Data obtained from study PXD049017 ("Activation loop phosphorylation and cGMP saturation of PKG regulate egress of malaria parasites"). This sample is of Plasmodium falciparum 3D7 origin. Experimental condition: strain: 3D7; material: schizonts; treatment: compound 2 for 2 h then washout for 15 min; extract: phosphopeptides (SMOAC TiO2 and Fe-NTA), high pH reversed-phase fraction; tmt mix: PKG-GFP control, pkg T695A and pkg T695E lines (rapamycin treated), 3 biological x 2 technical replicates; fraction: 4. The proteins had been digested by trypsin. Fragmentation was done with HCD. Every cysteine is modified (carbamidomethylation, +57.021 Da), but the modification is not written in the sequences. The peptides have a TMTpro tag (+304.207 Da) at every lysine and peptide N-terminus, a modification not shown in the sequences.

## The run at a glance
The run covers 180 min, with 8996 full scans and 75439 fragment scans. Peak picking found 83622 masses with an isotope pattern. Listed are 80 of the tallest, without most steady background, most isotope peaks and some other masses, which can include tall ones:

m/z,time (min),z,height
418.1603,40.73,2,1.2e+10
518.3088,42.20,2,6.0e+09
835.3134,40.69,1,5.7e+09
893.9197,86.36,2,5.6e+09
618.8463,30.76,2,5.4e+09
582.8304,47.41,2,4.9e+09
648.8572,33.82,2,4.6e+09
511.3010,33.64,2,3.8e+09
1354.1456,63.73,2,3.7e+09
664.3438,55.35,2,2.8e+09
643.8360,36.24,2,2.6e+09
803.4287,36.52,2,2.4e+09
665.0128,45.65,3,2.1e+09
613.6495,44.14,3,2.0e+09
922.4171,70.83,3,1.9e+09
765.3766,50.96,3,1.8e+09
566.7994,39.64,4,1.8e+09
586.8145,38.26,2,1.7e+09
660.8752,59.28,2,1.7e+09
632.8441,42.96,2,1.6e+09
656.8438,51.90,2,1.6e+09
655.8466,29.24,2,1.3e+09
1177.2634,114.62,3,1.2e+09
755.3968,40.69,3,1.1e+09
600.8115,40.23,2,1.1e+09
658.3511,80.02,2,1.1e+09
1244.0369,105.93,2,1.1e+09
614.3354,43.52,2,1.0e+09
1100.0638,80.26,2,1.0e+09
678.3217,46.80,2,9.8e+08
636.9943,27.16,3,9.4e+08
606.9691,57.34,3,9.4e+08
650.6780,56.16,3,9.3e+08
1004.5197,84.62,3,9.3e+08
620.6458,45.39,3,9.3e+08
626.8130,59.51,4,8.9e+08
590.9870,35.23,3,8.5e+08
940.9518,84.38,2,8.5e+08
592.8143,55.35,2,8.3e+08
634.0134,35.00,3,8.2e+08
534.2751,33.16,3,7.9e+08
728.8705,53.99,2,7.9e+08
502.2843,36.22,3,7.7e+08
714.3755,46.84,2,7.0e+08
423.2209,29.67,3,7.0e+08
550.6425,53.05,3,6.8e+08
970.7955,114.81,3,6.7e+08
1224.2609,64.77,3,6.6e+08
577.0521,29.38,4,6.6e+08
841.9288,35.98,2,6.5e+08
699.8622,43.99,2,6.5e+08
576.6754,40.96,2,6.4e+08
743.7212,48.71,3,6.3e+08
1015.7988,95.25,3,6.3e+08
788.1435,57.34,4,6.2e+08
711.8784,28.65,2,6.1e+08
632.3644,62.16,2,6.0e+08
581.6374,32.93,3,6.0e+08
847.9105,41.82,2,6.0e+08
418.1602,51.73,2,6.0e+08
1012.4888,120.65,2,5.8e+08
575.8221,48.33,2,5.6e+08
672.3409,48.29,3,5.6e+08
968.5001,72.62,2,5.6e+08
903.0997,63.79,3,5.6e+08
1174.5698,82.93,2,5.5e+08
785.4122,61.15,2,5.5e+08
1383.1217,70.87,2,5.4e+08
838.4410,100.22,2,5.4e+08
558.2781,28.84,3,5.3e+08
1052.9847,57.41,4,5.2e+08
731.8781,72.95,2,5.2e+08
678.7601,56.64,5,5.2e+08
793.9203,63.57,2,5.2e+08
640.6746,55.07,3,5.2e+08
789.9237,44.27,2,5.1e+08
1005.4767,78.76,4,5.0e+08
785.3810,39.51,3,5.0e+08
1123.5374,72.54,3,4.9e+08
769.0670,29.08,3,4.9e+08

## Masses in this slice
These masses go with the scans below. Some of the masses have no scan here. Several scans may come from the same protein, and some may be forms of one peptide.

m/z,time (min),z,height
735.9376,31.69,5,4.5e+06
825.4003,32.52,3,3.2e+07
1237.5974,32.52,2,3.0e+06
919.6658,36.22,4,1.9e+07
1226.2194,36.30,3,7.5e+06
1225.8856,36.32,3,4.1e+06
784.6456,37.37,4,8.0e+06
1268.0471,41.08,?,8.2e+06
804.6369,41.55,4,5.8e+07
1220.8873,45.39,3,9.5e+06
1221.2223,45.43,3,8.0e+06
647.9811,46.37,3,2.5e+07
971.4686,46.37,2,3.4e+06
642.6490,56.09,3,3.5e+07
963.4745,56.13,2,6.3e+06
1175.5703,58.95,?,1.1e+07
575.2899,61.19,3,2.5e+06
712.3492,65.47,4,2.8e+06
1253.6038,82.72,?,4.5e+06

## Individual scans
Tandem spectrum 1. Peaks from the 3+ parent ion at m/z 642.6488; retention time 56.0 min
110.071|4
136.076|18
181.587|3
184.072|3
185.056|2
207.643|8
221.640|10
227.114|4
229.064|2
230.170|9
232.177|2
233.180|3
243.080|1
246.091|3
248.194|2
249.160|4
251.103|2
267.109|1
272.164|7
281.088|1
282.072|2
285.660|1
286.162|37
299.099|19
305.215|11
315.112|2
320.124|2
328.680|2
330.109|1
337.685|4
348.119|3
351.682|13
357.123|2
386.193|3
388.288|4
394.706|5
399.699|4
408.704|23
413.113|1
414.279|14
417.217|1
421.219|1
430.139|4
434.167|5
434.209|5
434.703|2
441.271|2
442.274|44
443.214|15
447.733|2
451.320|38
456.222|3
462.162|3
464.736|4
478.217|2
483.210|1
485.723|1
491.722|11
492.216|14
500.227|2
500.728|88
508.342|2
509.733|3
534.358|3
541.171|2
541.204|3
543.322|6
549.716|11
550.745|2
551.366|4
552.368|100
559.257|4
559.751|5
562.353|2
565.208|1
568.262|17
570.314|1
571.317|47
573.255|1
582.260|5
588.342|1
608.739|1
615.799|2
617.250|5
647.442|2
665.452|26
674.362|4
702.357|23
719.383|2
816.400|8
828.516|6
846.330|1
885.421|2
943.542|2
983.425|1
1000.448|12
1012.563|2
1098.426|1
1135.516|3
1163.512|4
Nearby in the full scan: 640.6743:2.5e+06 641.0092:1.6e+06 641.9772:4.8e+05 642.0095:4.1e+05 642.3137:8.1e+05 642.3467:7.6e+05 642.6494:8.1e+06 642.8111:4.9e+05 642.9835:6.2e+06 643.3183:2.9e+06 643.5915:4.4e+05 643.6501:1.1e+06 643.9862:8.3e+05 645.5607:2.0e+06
Assignment: HEMNS(+79.97)DYITK
Certainty: 0.99
Lower-ranked matches: none in contention
Source protein: Uncharacterized protein (PF3D7_1014900, Q8IJP6)
Explained peaks: 110.07 (imm(H)); 136.08 (imm(Y)); 221.64 (b1 2+); 246.09 (internal MN); 286.16 (b2 2+); 305.22 (cleaved tag); 351.68 (b3 2+); 399.70 (b4-H2O 2+); 408.70 (b4 2+); 414.28 (a1); 442.27 (b1); 443.21 (b5-H3PO4 2+); 451.32 (y1); 500.73 (b6-H3PO4 2+); 534.36 (y2-H2O); 541.20 (b6-NH3 2+); 543.32 (a2); 549.72 (b6 2+); 552.37 (y2); 571.32 (b2); 582.26 (b7-H3PO4 2+); 647.44 (y3-H2O); 665.45 (y3); 674.36 (a3); 702.36 (b3); 816.40 (b4); 828.52 (y4); 885.42 (b5-H3PO4); 943.54 (y5); 1000.45 (b6-H3PO4); 1012.56 (y6-H3PO4); 1098.43 (b6); 1163.51 (b7-H3PO4)

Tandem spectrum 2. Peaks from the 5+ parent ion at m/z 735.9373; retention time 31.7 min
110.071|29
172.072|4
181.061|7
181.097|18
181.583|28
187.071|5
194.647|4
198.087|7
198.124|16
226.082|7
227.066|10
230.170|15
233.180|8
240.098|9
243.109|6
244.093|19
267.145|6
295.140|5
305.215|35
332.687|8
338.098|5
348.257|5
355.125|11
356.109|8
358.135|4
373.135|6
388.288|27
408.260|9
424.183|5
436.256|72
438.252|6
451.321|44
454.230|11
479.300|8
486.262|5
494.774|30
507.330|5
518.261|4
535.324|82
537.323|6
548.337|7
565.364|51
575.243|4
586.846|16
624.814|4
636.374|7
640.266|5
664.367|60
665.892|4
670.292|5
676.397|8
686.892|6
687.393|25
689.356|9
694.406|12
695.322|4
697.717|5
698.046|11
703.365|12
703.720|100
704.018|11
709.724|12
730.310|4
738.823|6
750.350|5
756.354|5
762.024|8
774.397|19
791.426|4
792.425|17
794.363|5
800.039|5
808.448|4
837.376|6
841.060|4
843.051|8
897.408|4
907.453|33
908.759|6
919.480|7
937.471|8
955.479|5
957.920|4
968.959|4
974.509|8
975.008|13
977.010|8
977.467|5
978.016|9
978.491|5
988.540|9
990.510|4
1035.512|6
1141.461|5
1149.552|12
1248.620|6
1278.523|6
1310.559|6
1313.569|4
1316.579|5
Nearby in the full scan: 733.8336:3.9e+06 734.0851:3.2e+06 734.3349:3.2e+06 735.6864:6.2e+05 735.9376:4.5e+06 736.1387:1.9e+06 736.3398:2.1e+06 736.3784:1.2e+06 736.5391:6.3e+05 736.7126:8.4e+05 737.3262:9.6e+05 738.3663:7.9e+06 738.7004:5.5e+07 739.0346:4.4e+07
Assignment: MVEQDAGNVHS(+79.97)NNRDQNSNEPM(+15.99)NENK
Certainty: 0.85
Lower-ranked matches: MVEQDAGNVHSNNRDQNS(+79.97)NEPM(+15.99)NENK - 0.10
Positional isomers that this scan does not fully resolve.
Source protein: Uncharacterized protein (PF3D7_1014900, Q8IJP6)
Explained peaks, assuming the first: 110.07 (imm(H)); 243.11 (internal AGN); 244.09 (internal DAG); 305.22 (cleaved tag); 355.13 (internal EQD-H2O); 358.14 (internal DQN); 373.14 (internal EQD); 408.26 (a1); 436.26 (b1); 451.32 (y1); 507.33 (a2); 518.26 (y6-NH3 2+); 535.32 (b2); 548.34 (y2-NH3); 565.36 (y2); 636.37 (a3); 664.37 (b3); 676.40 (y3-H2O); 694.41 (y3); 791.43 (y4-NH3); 792.43 (b4); 808.45 (y4); 907.45 (b5); 937.47 (y5-H2O); 955.48 (y5); 977.47 (b15-H3PO4 2+); 978.49 (b6); 988.54 (y6-CH4SO); 1035.51 (b7); 1149.55 (b8); 1248.62 (b9)

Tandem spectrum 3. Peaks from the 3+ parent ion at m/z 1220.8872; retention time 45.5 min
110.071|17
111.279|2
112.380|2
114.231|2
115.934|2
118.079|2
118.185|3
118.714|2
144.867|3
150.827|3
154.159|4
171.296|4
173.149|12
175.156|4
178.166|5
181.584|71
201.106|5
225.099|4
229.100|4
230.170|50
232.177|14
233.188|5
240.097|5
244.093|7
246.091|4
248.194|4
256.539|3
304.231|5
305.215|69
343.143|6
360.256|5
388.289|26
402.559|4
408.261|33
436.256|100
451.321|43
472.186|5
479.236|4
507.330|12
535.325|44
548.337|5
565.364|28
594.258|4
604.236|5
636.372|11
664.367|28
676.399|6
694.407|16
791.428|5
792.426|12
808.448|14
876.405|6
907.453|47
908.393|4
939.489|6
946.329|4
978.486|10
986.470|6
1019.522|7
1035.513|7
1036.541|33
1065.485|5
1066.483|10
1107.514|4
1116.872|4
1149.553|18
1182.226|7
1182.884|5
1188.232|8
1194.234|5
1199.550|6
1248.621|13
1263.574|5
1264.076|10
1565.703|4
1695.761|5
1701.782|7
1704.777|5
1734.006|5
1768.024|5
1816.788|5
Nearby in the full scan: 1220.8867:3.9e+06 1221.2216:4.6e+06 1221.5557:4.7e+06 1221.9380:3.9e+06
Assignment: MVEQDAGNVHSNNRDQNS(+79.97)NEPMNENK with an M+1 precursor
Certainty: 0.90
Lower-ranked matches: none in contention
Source protein: Uncharacterized protein (PF3D7_1014900, Q8IJP6)
Explained peaks: 110.07 (imm(H)); 201.11 (internal PM-CO); 225.10 (internal HS); 229.10 (internal PM); 244.09 (internal QD); 246.09 (internal MN); 305.22 (cleaved tag); 343.14 (internal PMN); 408.26 (a1); 436.26 (b1); 451.32 (y1); 472.19 (internal NEPM); 507.33 (a2); 535.33 (b2); 548.34 (y2-NH3); 565.36 (y2); 636.37 (a3); 664.37 (b3); 676.40 (y3-H2O); 694.41 (y3); 791.43 (y4-NH3); 792.43 (b4); 808.45 (y4); 907.45 (b5); 939.49 (y5); 978.49 (b6); 986.47 (b15 2+); 1019.52 (y6-NH3); 1035.51 (b7); 1036.54 (y6); 1107.51 (b17 2+); 1149.55 (b8); 1248.62 (b9); 1263.57 (b20-H3PO4 2+); 1264.08 (b20-H3PO4 2+ 13C)

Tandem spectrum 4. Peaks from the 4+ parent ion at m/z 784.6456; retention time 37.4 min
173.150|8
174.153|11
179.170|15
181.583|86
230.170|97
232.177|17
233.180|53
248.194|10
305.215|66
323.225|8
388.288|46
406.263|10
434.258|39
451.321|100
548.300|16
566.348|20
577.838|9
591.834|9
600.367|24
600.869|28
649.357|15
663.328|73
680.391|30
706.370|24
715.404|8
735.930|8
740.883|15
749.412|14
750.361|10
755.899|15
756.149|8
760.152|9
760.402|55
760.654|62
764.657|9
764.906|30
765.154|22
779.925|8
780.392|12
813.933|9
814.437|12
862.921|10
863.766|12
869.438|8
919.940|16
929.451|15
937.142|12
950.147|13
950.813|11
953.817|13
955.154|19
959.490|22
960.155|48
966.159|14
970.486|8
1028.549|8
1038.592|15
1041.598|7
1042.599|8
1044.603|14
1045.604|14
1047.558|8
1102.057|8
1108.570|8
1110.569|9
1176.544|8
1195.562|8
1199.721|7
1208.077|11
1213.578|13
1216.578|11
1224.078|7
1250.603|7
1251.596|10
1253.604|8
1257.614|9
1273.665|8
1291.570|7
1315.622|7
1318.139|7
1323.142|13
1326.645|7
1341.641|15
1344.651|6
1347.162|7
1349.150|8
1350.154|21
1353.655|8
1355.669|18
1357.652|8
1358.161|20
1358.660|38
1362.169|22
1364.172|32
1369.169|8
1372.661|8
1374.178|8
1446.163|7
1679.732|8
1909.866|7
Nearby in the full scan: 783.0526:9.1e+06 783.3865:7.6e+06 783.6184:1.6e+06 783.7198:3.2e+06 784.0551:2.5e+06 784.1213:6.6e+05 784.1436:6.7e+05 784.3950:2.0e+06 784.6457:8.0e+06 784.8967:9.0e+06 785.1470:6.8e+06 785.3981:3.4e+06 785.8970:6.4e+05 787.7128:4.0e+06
Assignment: ENDSKNDS(+79.97)ENDSKNDK
Certainty: 0.99
Lower-ranked matches: none in contention
Source protein: Uncharacterized protein (PF3D7_1014900, Q8IJP6)
Explained peaks: 305.22 (cleaved tag); 406.26 (a1); 434.26 (b1); 451.32 (y1); 548.30 (b2); 566.35 (y2); 591.83 (b5 2+); 600.37 (y5 2+); 600.87 (y5 2+ 13C); 663.33 (b3); 680.39 (y3); 706.37 (b7 2+); 740.88 (b8-H3PO4 2+); 749.41 (internal NDSK); 750.36 (b4); 760.15 (prec-H3PO4 4+); 780.39 (prec-NH3 4+); 813.93 (y9-H3PO4 2+); 814.44 (y9-H3PO4 2+ 13C); 862.92 (y9 2+); 919.94 (b11-H3PO4 2+); 1199.72 (y5)

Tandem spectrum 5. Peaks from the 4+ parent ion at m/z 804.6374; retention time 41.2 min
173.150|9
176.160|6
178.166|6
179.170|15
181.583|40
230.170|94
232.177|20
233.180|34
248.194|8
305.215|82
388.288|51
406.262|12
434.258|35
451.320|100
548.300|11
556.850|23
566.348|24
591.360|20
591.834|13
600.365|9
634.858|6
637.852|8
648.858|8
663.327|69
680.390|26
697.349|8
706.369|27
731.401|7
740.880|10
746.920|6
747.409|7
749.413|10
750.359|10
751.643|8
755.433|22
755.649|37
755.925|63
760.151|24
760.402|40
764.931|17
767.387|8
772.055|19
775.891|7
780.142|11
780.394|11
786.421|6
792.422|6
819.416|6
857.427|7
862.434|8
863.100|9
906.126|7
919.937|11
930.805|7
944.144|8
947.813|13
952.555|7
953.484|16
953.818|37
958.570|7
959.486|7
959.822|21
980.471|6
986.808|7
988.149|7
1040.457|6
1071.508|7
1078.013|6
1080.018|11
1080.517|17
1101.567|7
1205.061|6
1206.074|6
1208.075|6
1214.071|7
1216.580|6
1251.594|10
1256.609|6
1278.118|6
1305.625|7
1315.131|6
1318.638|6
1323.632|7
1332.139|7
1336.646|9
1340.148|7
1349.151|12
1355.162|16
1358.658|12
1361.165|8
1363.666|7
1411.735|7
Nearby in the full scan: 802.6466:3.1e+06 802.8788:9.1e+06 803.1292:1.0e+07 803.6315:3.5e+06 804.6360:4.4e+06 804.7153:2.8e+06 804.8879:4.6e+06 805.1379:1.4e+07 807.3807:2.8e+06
Compared with scan 4, the neutral mass is about 79.97 Da heavier. The peaks in common include scan 4's b2, b3, b4, b5 2+, b7 2+, y1, y2 and y3.
Assignment: ENDSKNDS(+79.97)ENDS(+79.97)KNDK
Certainty: 0.99
Lower-ranked matches: none in contention
Source protein: Uncharacterized protein (PF3D7_1014900, Q8IJP6)
Explained peaks: 305.22 (cleaved tag); 406.26 (a1); 434.26 (b1); 451.32 (y1); 548.30 (b2); 556.85 (y4 2+); 566.35 (y2); 591.36 (y5-H3PO4 2+); 591.83 (b5 2+); 648.86 (b6 2+); 663.33 (b3); 680.39 (y3); 706.37 (b7 2+); 740.88 (b8-H3PO4 2+); 749.41 (internal NDSK); 750.36 (b4); 780.14 (prec-H3PO4 4+); 780.39 (prec-H3PO4 4+ 13C); 919.94 (b11-H3PO4 2+); 1411.74 (b7)

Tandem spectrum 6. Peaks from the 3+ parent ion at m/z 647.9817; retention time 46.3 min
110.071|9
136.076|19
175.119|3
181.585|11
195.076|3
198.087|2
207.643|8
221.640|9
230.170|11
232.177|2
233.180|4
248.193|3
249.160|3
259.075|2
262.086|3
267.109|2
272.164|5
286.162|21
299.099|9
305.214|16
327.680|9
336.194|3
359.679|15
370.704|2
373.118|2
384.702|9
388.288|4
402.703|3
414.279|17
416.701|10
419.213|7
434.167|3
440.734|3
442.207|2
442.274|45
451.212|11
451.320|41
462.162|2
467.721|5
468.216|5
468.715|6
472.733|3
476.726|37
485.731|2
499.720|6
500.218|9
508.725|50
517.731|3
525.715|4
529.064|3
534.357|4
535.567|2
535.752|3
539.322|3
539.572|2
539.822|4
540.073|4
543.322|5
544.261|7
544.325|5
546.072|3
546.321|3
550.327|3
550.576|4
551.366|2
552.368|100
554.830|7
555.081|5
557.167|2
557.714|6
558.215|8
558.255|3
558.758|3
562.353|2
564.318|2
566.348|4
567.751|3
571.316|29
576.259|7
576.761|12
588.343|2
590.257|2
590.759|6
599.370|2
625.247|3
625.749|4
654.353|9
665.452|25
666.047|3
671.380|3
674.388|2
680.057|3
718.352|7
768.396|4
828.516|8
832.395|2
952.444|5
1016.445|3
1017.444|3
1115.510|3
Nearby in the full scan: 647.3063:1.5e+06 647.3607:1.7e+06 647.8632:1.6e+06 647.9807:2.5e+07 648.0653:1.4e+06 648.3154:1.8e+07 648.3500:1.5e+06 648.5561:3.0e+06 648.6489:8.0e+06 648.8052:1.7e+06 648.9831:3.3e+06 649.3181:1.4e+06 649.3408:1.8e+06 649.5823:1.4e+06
Relative to scan 1, this peptide measures about 16.00 Da heavier. The peaks in common include that scan's b1, b1 2+, b2, b2 2+, y1, y2, y3 and y4. Moved by the same mass, divided by the ion's charge: that scan's b3 to 718.35, b3 2+ to 359.68, b4 to 832.40, b4 2+ to 416.70, b6 2+ to 557.71.
Assignment: HEM(+15.99)NS(+79.97)DYITK
Certainty: 0.99
Lower-ranked matches: none in contention
Source protein: Uncharacterized protein (PF3D7_1014900, Q8IJP6)
Explained peaks: 110.07 (imm(H)); 136.08 (imm(Y)); 221.64 (b1 2+); 262.09 (internal M(+15.99)N); 286.16 (b2 2+); 305.21 (cleaved tag); 359.68 (b3 2+); 414.28 (a1); 416.70 (b4 2+); 442.27 (b1); 451.21 (b5-H3PO4 2+); 451.32 (y1); 508.73 (b6-H3PO4 2+); 534.36 (y2-H2O); 543.32 (a2); 552.37 (y2); 557.71 (b6 2+); 558.22 (b6 2+ 13C); 571.32 (b2); 590.26 (b7-H3PO4 2+); 654.35 (b3-CH4SO); 665.45 (y3); 718.35 (b3); 768.40 (b4-CH4SO); 828.52 (y4); 832.40 (b4); 1016.45 (b6-H3PO4); 1017.44 (b6-H3PO4 13C)

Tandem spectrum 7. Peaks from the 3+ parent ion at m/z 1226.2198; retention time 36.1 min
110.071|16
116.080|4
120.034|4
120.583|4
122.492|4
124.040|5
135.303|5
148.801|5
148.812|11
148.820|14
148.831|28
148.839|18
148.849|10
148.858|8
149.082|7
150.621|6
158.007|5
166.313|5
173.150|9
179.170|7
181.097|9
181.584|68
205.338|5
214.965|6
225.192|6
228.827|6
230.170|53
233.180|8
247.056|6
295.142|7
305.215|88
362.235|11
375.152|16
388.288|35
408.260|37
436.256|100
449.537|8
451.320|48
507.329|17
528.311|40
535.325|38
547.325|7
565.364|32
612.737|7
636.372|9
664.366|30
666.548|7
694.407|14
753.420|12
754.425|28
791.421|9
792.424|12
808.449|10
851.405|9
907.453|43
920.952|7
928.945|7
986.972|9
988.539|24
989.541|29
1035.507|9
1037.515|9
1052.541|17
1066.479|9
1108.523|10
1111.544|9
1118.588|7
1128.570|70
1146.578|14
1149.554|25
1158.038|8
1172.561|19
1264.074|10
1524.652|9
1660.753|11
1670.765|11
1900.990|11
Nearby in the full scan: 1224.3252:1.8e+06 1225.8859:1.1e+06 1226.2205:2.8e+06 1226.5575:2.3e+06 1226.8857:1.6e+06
Assignment: MVEQDAGNVHSNNRDQNS(+79.97)NEPM(+15.99)NENK with an M+1 precursor
Certainty: 0.40
Lower-ranked matches: MVEQDAGNVHS(+79.97)NNRDQNSNEPM(+15.99)NENK with an M+1 precursor - 0.35; MVEQDAGNVHSNN(+0.98)RDQNS(+79.97)NEPM(+15.99)NENK - 0.10
Source protein: Uncharacterized protein (PF3D7_1014900, Q8IJP6)
Explained peaks, assuming the first: 110.07 (imm(H)); 305.22 (cleaved tag); 408.26 (a1); 436.26 (b1); 451.32 (y1); 507.33 (a2); 535.33 (b2); 565.36 (y2); 636.37 (a3); 664.37 (b3); 694.41 (y3); 791.42 (y4-NH3); 792.42 (b4); 808.45 (y4); 907.45 (b5); 988.54 (y6-CH4SO); 989.54 (y6-CH4SO 13C); 1035.51 (b7); 1052.54 (y6); 1149.55 (b8)

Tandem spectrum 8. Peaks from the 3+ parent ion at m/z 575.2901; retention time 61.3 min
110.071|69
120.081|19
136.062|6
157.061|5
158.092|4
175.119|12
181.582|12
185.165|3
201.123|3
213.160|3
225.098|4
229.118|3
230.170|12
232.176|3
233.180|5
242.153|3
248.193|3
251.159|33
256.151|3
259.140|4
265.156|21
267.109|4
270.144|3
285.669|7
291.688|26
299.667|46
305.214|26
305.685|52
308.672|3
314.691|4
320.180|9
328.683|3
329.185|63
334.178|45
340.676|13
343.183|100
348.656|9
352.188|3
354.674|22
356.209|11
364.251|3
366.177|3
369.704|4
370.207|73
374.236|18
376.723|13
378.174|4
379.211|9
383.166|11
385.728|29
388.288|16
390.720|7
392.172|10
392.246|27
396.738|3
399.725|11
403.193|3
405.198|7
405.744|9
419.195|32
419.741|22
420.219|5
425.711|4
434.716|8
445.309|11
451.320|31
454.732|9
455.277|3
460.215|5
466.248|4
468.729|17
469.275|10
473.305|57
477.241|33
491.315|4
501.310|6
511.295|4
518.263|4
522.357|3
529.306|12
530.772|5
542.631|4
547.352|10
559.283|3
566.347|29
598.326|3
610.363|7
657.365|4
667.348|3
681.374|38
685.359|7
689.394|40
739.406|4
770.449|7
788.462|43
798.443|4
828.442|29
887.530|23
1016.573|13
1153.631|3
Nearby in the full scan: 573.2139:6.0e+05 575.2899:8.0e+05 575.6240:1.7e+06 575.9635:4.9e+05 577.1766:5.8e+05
Assignment: SHS(+79.97)SLFDDK
Certainty: 0.95
Lower-ranked matches: none in contention
Source protein: Uncharacterized protein (PF3D7_1014900, Q8IJP6)
Explained peaks: 110.07 (imm(H)); 120.08 (imm(F)); 256.15 (b2-H2O 2+); 265.16 (b2 2+); 299.67 (b3-H3PO4 2+); 305.21 (cleaved tag); 343.18 (b4-H3PO4 2+); 348.66 (b3 2+); 364.25 (a1); 383.17 (b4-H2O 2+); 392.17 (b4 2+); 392.25 (b1); 399.73 (b5-H3PO4 2+); 451.32 (y1); 501.31 (a2); 511.30 (b2-H2O); 529.31 (b2); 530.77 (b7-H3PO4 2+); 542.63 (prec-H3PO4 3+); 566.35 (y2); 598.33 (b3-H3PO4); 681.37 (y3); 685.36 (b4-H3PO4); 798.44 (b5-H3PO4); 828.44 (y4)

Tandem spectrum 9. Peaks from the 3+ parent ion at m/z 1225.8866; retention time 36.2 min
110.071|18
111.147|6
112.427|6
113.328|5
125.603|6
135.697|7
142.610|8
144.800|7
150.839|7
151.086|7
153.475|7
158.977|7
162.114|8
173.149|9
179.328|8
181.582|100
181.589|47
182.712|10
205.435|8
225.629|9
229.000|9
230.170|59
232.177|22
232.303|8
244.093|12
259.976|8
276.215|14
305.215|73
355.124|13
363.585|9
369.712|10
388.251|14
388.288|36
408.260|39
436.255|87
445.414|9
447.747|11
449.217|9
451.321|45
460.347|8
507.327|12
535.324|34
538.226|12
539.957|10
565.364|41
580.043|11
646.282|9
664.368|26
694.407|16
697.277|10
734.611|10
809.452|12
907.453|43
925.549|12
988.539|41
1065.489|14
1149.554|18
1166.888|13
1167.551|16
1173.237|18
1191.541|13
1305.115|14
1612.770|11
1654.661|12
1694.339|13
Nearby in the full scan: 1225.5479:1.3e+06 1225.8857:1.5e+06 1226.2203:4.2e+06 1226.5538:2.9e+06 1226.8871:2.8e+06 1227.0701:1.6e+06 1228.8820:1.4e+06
The same neutral mass as scan 2, at another charge, but 4 min later. Recurring here: scan 2's b1, b2, b3, b5, b8, y1, y2 and y3.
Assignment: MVEQDAGNVHS(+79.97)NNRDQNSNEPM(+15.99)NENK
Certainty: 0.60
Lower-ranked matches: MVEQDAGNVHSNNRDQNS(+79.97)NEPM(+15.99)NENK - 0.25
Positional isomers that this scan does not fully resolve.
Source protein: Uncharacterized protein (PF3D7_1014900, Q8IJP6)
Explained peaks, assuming the first: 110.07 (imm(H)); 244.09 (internal DAG); 305.22 (cleaved tag); 408.26 (a1); 436.26 (b1); 451.32 (y1); 507.33 (a2); 535.32 (b2); 565.36 (y2); 664.37 (b3); 694.41 (y3); 907.45 (b5); 988.54 (y6-CH4SO); 1149.55 (b8)

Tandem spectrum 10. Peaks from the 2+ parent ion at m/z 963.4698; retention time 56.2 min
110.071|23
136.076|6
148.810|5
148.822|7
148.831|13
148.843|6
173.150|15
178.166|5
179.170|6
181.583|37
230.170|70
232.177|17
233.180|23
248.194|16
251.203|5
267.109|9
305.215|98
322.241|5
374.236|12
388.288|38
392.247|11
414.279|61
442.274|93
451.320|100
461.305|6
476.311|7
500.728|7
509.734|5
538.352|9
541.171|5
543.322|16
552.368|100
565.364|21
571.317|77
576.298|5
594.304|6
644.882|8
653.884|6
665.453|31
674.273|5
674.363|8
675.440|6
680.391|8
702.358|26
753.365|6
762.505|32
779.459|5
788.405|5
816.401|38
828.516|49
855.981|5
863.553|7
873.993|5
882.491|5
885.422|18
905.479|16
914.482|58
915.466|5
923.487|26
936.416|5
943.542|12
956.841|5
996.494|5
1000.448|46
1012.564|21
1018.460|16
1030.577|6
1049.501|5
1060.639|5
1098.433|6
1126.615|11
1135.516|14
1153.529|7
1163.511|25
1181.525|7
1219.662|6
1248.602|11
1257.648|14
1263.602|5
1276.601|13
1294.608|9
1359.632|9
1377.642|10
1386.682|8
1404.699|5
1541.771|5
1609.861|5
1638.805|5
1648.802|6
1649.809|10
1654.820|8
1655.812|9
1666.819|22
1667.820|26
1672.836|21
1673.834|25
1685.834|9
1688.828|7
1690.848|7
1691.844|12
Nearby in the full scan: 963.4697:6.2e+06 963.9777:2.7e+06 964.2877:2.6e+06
The same neutral mass as scan 1, at another charge and at about the same time. Shared peaks include that scan's b3, b4, b6, y1, y2, y3, y4 and y5.
Assignment: HEMNS(+79.97)DYITK
Certainty: 0.99
Lower-ranked matches: none in contention
Source protein: Uncharacterized protein (PF3D7_1014900, Q8IJP6)
Explained peaks: 110.07 (imm(H)); 136.08 (imm(Y)); 305.22 (cleaved tag); 414.28 (a1); 442.27 (b1); 451.32 (y1); 500.73 (b6-H3PO4 2+); 543.32 (a2); 552.37 (y2); 571.32 (b2); 665.45 (y3); 674.36 (a3); 702.36 (b3); 788.41 (a4); 816.40 (b4); 828.52 (y4); 885.42 (b5-H3PO4); 914.48 (prec-H3PO4 2+); 943.54 (y5); 1000.45 (b6-H3PO4); 1012.56 (y6-H3PO4); 1098.43 (b6); 1126.62 (y7-H3PO4); 1163.51 (b7-H3PO4); 1257.65 (y8-H3PO4); 1276.60 (b8-H3PO4); 1377.64 (b9-H3PO4); 1386.68 (y9-H3PO4)

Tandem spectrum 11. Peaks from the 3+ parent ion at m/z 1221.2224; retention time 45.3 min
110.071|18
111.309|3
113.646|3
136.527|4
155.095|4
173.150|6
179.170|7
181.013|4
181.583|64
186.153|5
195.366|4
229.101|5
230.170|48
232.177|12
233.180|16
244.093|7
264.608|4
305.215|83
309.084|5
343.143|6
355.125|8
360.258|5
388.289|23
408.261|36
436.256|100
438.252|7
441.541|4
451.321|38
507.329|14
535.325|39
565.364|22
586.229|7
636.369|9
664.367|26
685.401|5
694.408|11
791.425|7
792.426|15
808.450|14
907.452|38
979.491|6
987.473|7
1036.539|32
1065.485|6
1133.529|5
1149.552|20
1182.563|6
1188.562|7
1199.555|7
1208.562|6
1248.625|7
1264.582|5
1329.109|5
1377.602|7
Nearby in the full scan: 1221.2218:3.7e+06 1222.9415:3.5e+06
Assignment: MVEQDAGNVHS(+79.97)NNRDQNSN(+0.98)EPMNENK with an M+1 precursor
Certainty: 0.15
Lower-ranked matches: MVEQDAGNVHS(+79.97)NN(+0.98)RDQNSNEPMNENK with an M+1 precursor - 0.15; MVEQDAGNVHS(+79.97)NNRDQNSNEPMNENK with an M+2 precursor - 0.15; MVEQDAGNVHS(+79.97)N(+0.98)NRDQNSNEPMNENK with an M+1 precursor - 0.15; another sequence or form - 0.40
Deamidation and a 13C precursor both add about 1 Da.
Source protein: Uncharacterized protein (PF3D7_1014900, Q8IJP6), if the peptide is right
Explained peaks, assuming the first: 110.07 (imm(H)); 229.10 (internal PM); 244.09 (internal QD); 305.22 (cleaved tag); 343.14 (internal PMN); 408.26 (a1); 436.26 (b1); 451.32 (y1); 507.33 (a2); 535.33 (b2); 565.36 (y2); 586.23 (internal PMNEN); 636.37 (a3); 664.37 (b3); 694.41 (y3); 791.43 (y4-NH3); 792.43 (b4); 808.45 (y4); 907.45 (b5); 1036.54 (y6); 1149.55 (b8); 1248.63 (b9); 1264.58 (y19-H3PO4 2+); 1377.60 (y21 2+)

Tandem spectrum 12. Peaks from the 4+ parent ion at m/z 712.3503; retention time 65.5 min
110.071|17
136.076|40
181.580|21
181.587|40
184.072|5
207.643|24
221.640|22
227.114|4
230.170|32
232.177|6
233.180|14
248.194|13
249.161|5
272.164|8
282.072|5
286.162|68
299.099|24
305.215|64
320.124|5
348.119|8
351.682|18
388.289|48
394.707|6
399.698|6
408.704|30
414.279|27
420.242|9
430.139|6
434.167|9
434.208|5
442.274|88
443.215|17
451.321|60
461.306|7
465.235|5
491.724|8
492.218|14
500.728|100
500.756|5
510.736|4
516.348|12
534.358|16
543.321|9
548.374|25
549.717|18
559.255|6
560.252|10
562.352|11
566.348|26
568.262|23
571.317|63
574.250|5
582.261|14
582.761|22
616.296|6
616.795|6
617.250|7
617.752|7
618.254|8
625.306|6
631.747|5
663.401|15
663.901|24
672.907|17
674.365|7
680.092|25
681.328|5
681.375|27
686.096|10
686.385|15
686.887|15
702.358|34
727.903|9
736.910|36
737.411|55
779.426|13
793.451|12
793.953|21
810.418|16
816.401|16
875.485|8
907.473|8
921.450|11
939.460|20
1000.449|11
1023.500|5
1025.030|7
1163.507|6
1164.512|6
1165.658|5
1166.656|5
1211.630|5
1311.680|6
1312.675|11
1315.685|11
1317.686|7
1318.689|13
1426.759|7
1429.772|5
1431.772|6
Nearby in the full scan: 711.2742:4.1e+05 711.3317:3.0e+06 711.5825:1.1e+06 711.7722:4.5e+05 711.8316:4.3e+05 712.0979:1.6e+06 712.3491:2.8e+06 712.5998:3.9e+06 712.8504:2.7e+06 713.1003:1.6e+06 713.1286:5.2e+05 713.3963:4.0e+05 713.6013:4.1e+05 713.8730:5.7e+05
Relative to scan 10, the neutral mass is about 920.45 Da heavier. Shared peaks include scan 10's b1, b2, b3, b4 and y1.
Assignment: HEMNS(+79.97)DYITKEEDDK
Certainty: 0.99
Lower-ranked matches: none in contention
Source protein: Uncharacterized protein (PF3D7_1014900, Q8IJP6)
Explained peaks: 110.07 (imm(H)); 136.08 (imm(Y)); 221.64 (b1 2+); 286.16 (b2 2+); 305.22 (cleaved tag); 351.68 (b3 2+); 399.70 (b4-H2O 2+); 408.70 (b4 2+); 414.28 (a1); 442.27 (b1); 443.22 (b5-H3PO4 2+); 451.32 (y1); 500.73 (b6-H3PO4 2+); 516.35 (internal TK-H2O); 534.36 (internal TK); 543.32 (a2); 549.72 (b6 2+); 562.35 (internal KE); 566.35 (y2); 571.32 (b2); 582.26 (b7-H3PO4 2+); 663.40 (internal TKE); 674.37 (a3); 681.38 (y3); 686.39 (y6 2+); 686.89 (y6 2+ 13C); 702.36 (b3); 727.90 (y7-H2O 2+); 736.91 (y7 2+); 737.41 (y7 2+ 13C); 793.45 (y8 2+); 793.95 (y8 2+ 13C); 810.42 (y4); 816.40 (b4); 921.45 (y5-H2O); 939.46 (y5); 1000.45 (b6-H3PO4); 1163.51 (b7-H3PO4); 1164.51 (b7-H3PO4 13C)

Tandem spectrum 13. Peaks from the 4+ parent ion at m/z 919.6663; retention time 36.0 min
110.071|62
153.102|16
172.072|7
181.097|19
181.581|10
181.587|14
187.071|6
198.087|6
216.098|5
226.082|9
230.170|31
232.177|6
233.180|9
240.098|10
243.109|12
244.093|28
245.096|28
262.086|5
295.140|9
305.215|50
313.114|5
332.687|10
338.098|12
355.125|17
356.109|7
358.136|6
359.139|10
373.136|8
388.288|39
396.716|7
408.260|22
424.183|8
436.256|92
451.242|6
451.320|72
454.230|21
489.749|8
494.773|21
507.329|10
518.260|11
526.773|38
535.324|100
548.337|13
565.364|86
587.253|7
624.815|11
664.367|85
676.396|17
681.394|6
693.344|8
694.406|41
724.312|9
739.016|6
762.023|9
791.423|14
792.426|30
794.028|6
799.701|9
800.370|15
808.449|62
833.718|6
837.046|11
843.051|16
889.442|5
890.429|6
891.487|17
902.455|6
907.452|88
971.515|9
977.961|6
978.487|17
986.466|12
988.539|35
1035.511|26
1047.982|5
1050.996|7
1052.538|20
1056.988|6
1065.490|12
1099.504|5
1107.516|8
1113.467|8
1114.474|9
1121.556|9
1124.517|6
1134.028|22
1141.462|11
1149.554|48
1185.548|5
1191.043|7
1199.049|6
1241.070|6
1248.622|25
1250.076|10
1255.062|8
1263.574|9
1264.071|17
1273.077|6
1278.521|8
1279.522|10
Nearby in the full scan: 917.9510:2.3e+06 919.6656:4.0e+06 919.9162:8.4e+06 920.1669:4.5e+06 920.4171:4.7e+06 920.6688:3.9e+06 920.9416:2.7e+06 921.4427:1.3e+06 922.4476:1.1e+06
The same neutral mass as scan 2, at another charge, but 4 min later. A modification may sit on another residue here, which would move the fragments between the two sites. Shared peaks include that scan's b6, b7, b8, b9, y1, y2, y3 and y4.
Assignment: MVEQDAGNVHSNNRDQNS(+79.97)NEPM(+15.99)NENK
Certainty: 0.95
Lower-ranked matches: none in contention
Source protein: Uncharacterized protein (PF3D7_1014900, Q8IJP6)
Explained peaks: 110.07 (imm(H)); 172.07 (internal GN); 187.07 (internal DA); 216.10 (internal QD-CO); 243.11 (internal QN); 244.09 (internal QD); 245.10 (internal PM(+15.99)); 262.09 (internal M(+15.99)N); 305.22 (cleaved tag); 355.13 (internal EQD-H2O); 358.14 (internal DQN); 359.14 (internal PM(+15.99)N); 373.14 (internal EQD); 408.26 (a1); 436.26 (b1); 451.32 (y1); 494.77 (y6-CH4SO 2+); 507.33 (a2); 518.26 (y6-NH3 2+); 526.77 (y6 2+); 535.32 (b2); 548.34 (y2-NH3); 565.36 (y2); 664.37 (b3); 676.40 (y3-H2O); 693.34 (b10 2+); 694.41 (y3); 791.42 (y4-NH3); 792.43 (b4); 808.45 (y4); 889.44 (b5-H2O); 890.43 (b5-NH3); 891.49 (y5-CH4SO); 907.45 (b5); 977.96 (b15-NH3 2+); 978.49 (b6); 986.47 (b15 2+); 988.54 (y6-CH4SO); 1035.51 (b7); 1052.54 (y6); 1107.52 (b17 2+); 1121.56 (a8); 1149.55 (b8); 1199.05 (b19-H3PO4 2+); 1248.62 (b9); 1263.57 (b20-H3PO4 2+); 1264.07 (b20-H3PO4 2+ 13C)

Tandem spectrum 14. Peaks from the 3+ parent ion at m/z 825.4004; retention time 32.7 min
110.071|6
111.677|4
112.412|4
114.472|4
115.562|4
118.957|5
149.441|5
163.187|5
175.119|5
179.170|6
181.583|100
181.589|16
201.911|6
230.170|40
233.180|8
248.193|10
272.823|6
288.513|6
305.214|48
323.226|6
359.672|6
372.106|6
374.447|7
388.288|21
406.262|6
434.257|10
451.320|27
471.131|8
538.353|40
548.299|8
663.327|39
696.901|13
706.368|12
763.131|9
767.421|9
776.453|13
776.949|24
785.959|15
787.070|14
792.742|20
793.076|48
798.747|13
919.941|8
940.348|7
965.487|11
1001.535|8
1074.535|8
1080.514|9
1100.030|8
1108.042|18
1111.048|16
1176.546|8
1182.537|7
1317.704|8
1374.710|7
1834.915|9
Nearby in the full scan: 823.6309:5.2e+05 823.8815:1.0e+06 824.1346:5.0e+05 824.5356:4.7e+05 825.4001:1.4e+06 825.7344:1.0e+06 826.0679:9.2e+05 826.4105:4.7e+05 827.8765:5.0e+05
Compared with scan 4, this peptide measures about 661.37 Da lighter. The peaks in common include that scan's b1, b2, b3, b7 2+ and y1. Shifted by that mass: that scan's y5 to 538.35 (y2 here).
Assignment: ENDSKNDS(+79.97)ENDSK
Certainty: 0.98
Lower-ranked matches: none in contention
Source protein: Uncharacterized protein (PF3D7_1014900, Q8IJP6)
Explained peaks: 305.21 (cleaved tag); 406.26 (a1); 434.26 (b1); 451.32 (y1); 538.35 (y2); 548.30 (b2); 663.33 (b3); 706.37 (b7 2+); 767.42 (y4); 792.74 (prec-H3PO4 3+); 793.08 (prec-H3PO4 3+ 13C); 919.94 (b11-H3PO4 2+); 965.49 (y6-H3PO4); 1080.51 (y7-H3PO4)

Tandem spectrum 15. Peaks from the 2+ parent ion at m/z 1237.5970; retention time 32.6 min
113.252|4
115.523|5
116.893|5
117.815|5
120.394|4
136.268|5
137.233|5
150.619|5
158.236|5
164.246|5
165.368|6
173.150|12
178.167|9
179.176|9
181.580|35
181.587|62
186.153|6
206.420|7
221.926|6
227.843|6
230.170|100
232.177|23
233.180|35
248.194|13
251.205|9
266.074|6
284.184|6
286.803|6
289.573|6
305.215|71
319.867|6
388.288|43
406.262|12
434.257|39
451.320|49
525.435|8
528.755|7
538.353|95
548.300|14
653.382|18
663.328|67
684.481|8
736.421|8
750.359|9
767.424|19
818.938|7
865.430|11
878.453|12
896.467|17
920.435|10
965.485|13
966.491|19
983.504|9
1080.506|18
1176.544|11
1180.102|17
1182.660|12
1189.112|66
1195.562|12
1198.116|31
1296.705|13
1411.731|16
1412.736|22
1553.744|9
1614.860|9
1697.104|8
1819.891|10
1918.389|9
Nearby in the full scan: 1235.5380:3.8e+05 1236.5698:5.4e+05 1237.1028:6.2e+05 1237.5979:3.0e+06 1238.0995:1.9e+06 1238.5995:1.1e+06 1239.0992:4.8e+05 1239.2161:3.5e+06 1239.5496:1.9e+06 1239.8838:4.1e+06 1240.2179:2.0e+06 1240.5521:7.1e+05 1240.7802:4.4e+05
The same neutral mass as scan 14, in a different charge state and at about the same time. Recurring here: that scan's b1, b2, b3, y1, y2 and y4.
Assignment: ENDSKNDS(+79.97)ENDSK
Certainty: 0.99
Lower-ranked matches: none in contention
Source protein: Uncharacterized protein (PF3D7_1014900, Q8IJP6)
Explained peaks: 305.22 (cleaved tag); 406.26 (a1); 434.26 (b1); 451.32 (y1); 538.35 (y2); 548.30 (b2); 653.38 (y3); 663.33 (b3); 750.36 (b4); 767.42 (y4); 878.45 (y5-H2O); 896.47 (y5); 965.49 (y6-H3PO4); 1080.51 (y7-H3PO4); 1182.66 (b5); 1296.71 (b6); 1411.73 (b7); 1412.74 (b7 13C)

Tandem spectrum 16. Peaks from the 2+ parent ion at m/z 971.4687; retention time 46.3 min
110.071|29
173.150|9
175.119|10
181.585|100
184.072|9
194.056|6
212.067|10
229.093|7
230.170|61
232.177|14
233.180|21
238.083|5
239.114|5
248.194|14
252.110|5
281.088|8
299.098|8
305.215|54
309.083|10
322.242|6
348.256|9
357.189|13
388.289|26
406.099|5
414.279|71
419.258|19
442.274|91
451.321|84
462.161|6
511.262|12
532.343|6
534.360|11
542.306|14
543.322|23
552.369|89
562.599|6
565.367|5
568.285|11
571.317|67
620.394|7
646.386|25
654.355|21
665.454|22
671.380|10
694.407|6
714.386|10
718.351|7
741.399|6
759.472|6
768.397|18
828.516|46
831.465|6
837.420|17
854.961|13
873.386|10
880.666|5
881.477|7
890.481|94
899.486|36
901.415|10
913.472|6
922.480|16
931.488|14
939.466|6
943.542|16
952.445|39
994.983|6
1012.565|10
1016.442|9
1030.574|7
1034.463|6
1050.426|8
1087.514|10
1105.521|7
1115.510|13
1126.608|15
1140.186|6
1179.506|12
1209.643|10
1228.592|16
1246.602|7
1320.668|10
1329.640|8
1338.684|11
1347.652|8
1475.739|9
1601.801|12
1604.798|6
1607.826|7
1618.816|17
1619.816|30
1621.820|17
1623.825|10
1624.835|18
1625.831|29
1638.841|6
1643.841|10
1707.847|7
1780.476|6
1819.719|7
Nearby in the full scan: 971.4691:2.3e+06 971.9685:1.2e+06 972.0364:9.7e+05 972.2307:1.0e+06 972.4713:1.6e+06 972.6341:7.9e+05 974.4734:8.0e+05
Same neutral mass as scan 6, in a different charge state and at about the same time. Recurring here: scan 6's b1, b2, b3, y1, y2, y3 and y4.
Assignment: HEM(+15.99)NS(+79.97)DYITK
Certainty: 0.99
Lower-ranked matches: none in contention
Source protein: Uncharacterized protein (PF3D7_1014900, Q8IJP6)
Explained peaks: 110.07 (imm(H)); 305.22 (cleaved tag); 414.28 (a1); 442.27 (b1); 451.32 (y1); 534.36 (y2-H2O); 543.32 (a2); 552.37 (y2); 571.32 (b2); 654.36 (b3-CH4SO); 665.45 (y3); 718.35 (b3); 768.40 (b4-CH4SO); 828.52 (y4); 901.42 (b5-H3PO4); 922.48 (prec-H3PO4 2+); 939.47 (prec-CH4SO 2+); 943.54 (y5); 1012.57 (y6-H3PO4); 1016.44 (b6-H3PO4); 1050.43 (b6-CH4SO); 1126.61 (y7-H3PO4); 1179.51 (b7-H3PO4)

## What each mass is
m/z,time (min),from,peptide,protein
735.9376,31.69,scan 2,MVEQDAGNVHS(+79.97)NNRDQNSNEPM(+15.99)NENK (site uncertain),Uncharacterized protein (Q8IJP6)
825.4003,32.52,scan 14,ENDSKNDS(+79.97)ENDSK,Uncharacterized protein (Q8IJP6)
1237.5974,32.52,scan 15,ENDSKNDS(+79.97)ENDSK,Uncharacterized protein (Q8IJP6)
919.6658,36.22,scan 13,MVEQDAGNVHSNNRDQNS(+79.97)NEPM(+15.99)NENK,Uncharacterized protein (Q8IJP6)
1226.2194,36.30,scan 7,MVEQDAGNVHSNNRDQNS(+79.97)NEPM(+15.99)NENK with an M+1 precursor (modification uncertain),Uncharacterized protein (Q8IJP6)
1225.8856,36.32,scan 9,MVEQDAGNVHS(+79.97)NNRDQNSNEPM(+15.99)NENK (site uncertain),Uncharacterized protein (Q8IJP6)
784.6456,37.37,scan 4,ENDSKNDS(+79.97)ENDSKNDK,Uncharacterized protein (Q8IJP6)
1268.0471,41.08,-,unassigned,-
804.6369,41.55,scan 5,ENDSKNDS(+79.97)ENDS(+79.97)KNDK,Uncharacterized protein (Q8IJP6)
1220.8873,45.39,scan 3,MVEQDAGNVHSNNRDQNS(+79.97)NEPMNENK with an M+1 precursor,Uncharacterized protein (Q8IJP6)
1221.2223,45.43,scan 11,MVEQDAGNVHS(+79.97)NNRDQNSN(+0.98)EPMNENK with an M+1 precursor (only a guess),"Uncharacterized protein (Q8IJP6), if the peptide is right"
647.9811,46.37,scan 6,HEM(+15.99)NS(+79.97)DYITK,Uncharacterized protein (Q8IJP6)
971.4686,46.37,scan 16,HEM(+15.99)NS(+79.97)DYITK,Uncharacterized protein (Q8IJP6)
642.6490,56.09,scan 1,HEMNS(+79.97)DYITK,Uncharacterized protein (Q8IJP6)
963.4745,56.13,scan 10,HEMNS(+79.97)DYITK,Uncharacterized protein (Q8IJP6)
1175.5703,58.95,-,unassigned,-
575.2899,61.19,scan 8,SHS(+79.97)SLFDDK,Uncharacterized protein (Q8IJP6)
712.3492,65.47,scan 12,HEMNS(+79.97)DYITKEEDDK,Uncharacterized protein (Q8IJP6)
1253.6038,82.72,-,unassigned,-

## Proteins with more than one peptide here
- Scans 1, 2, 3, 4, 5, 6, 7, 8, 9, 10, 12, 13, 14, 15 and 16: 6 peptides of Uncharacterized protein (PF3D7_1014900, Q8IJP6). These scans cover residues 281-306, 325-333, 372-386 and 480-495 of its 2279 residues. Scan 11 may belong here too.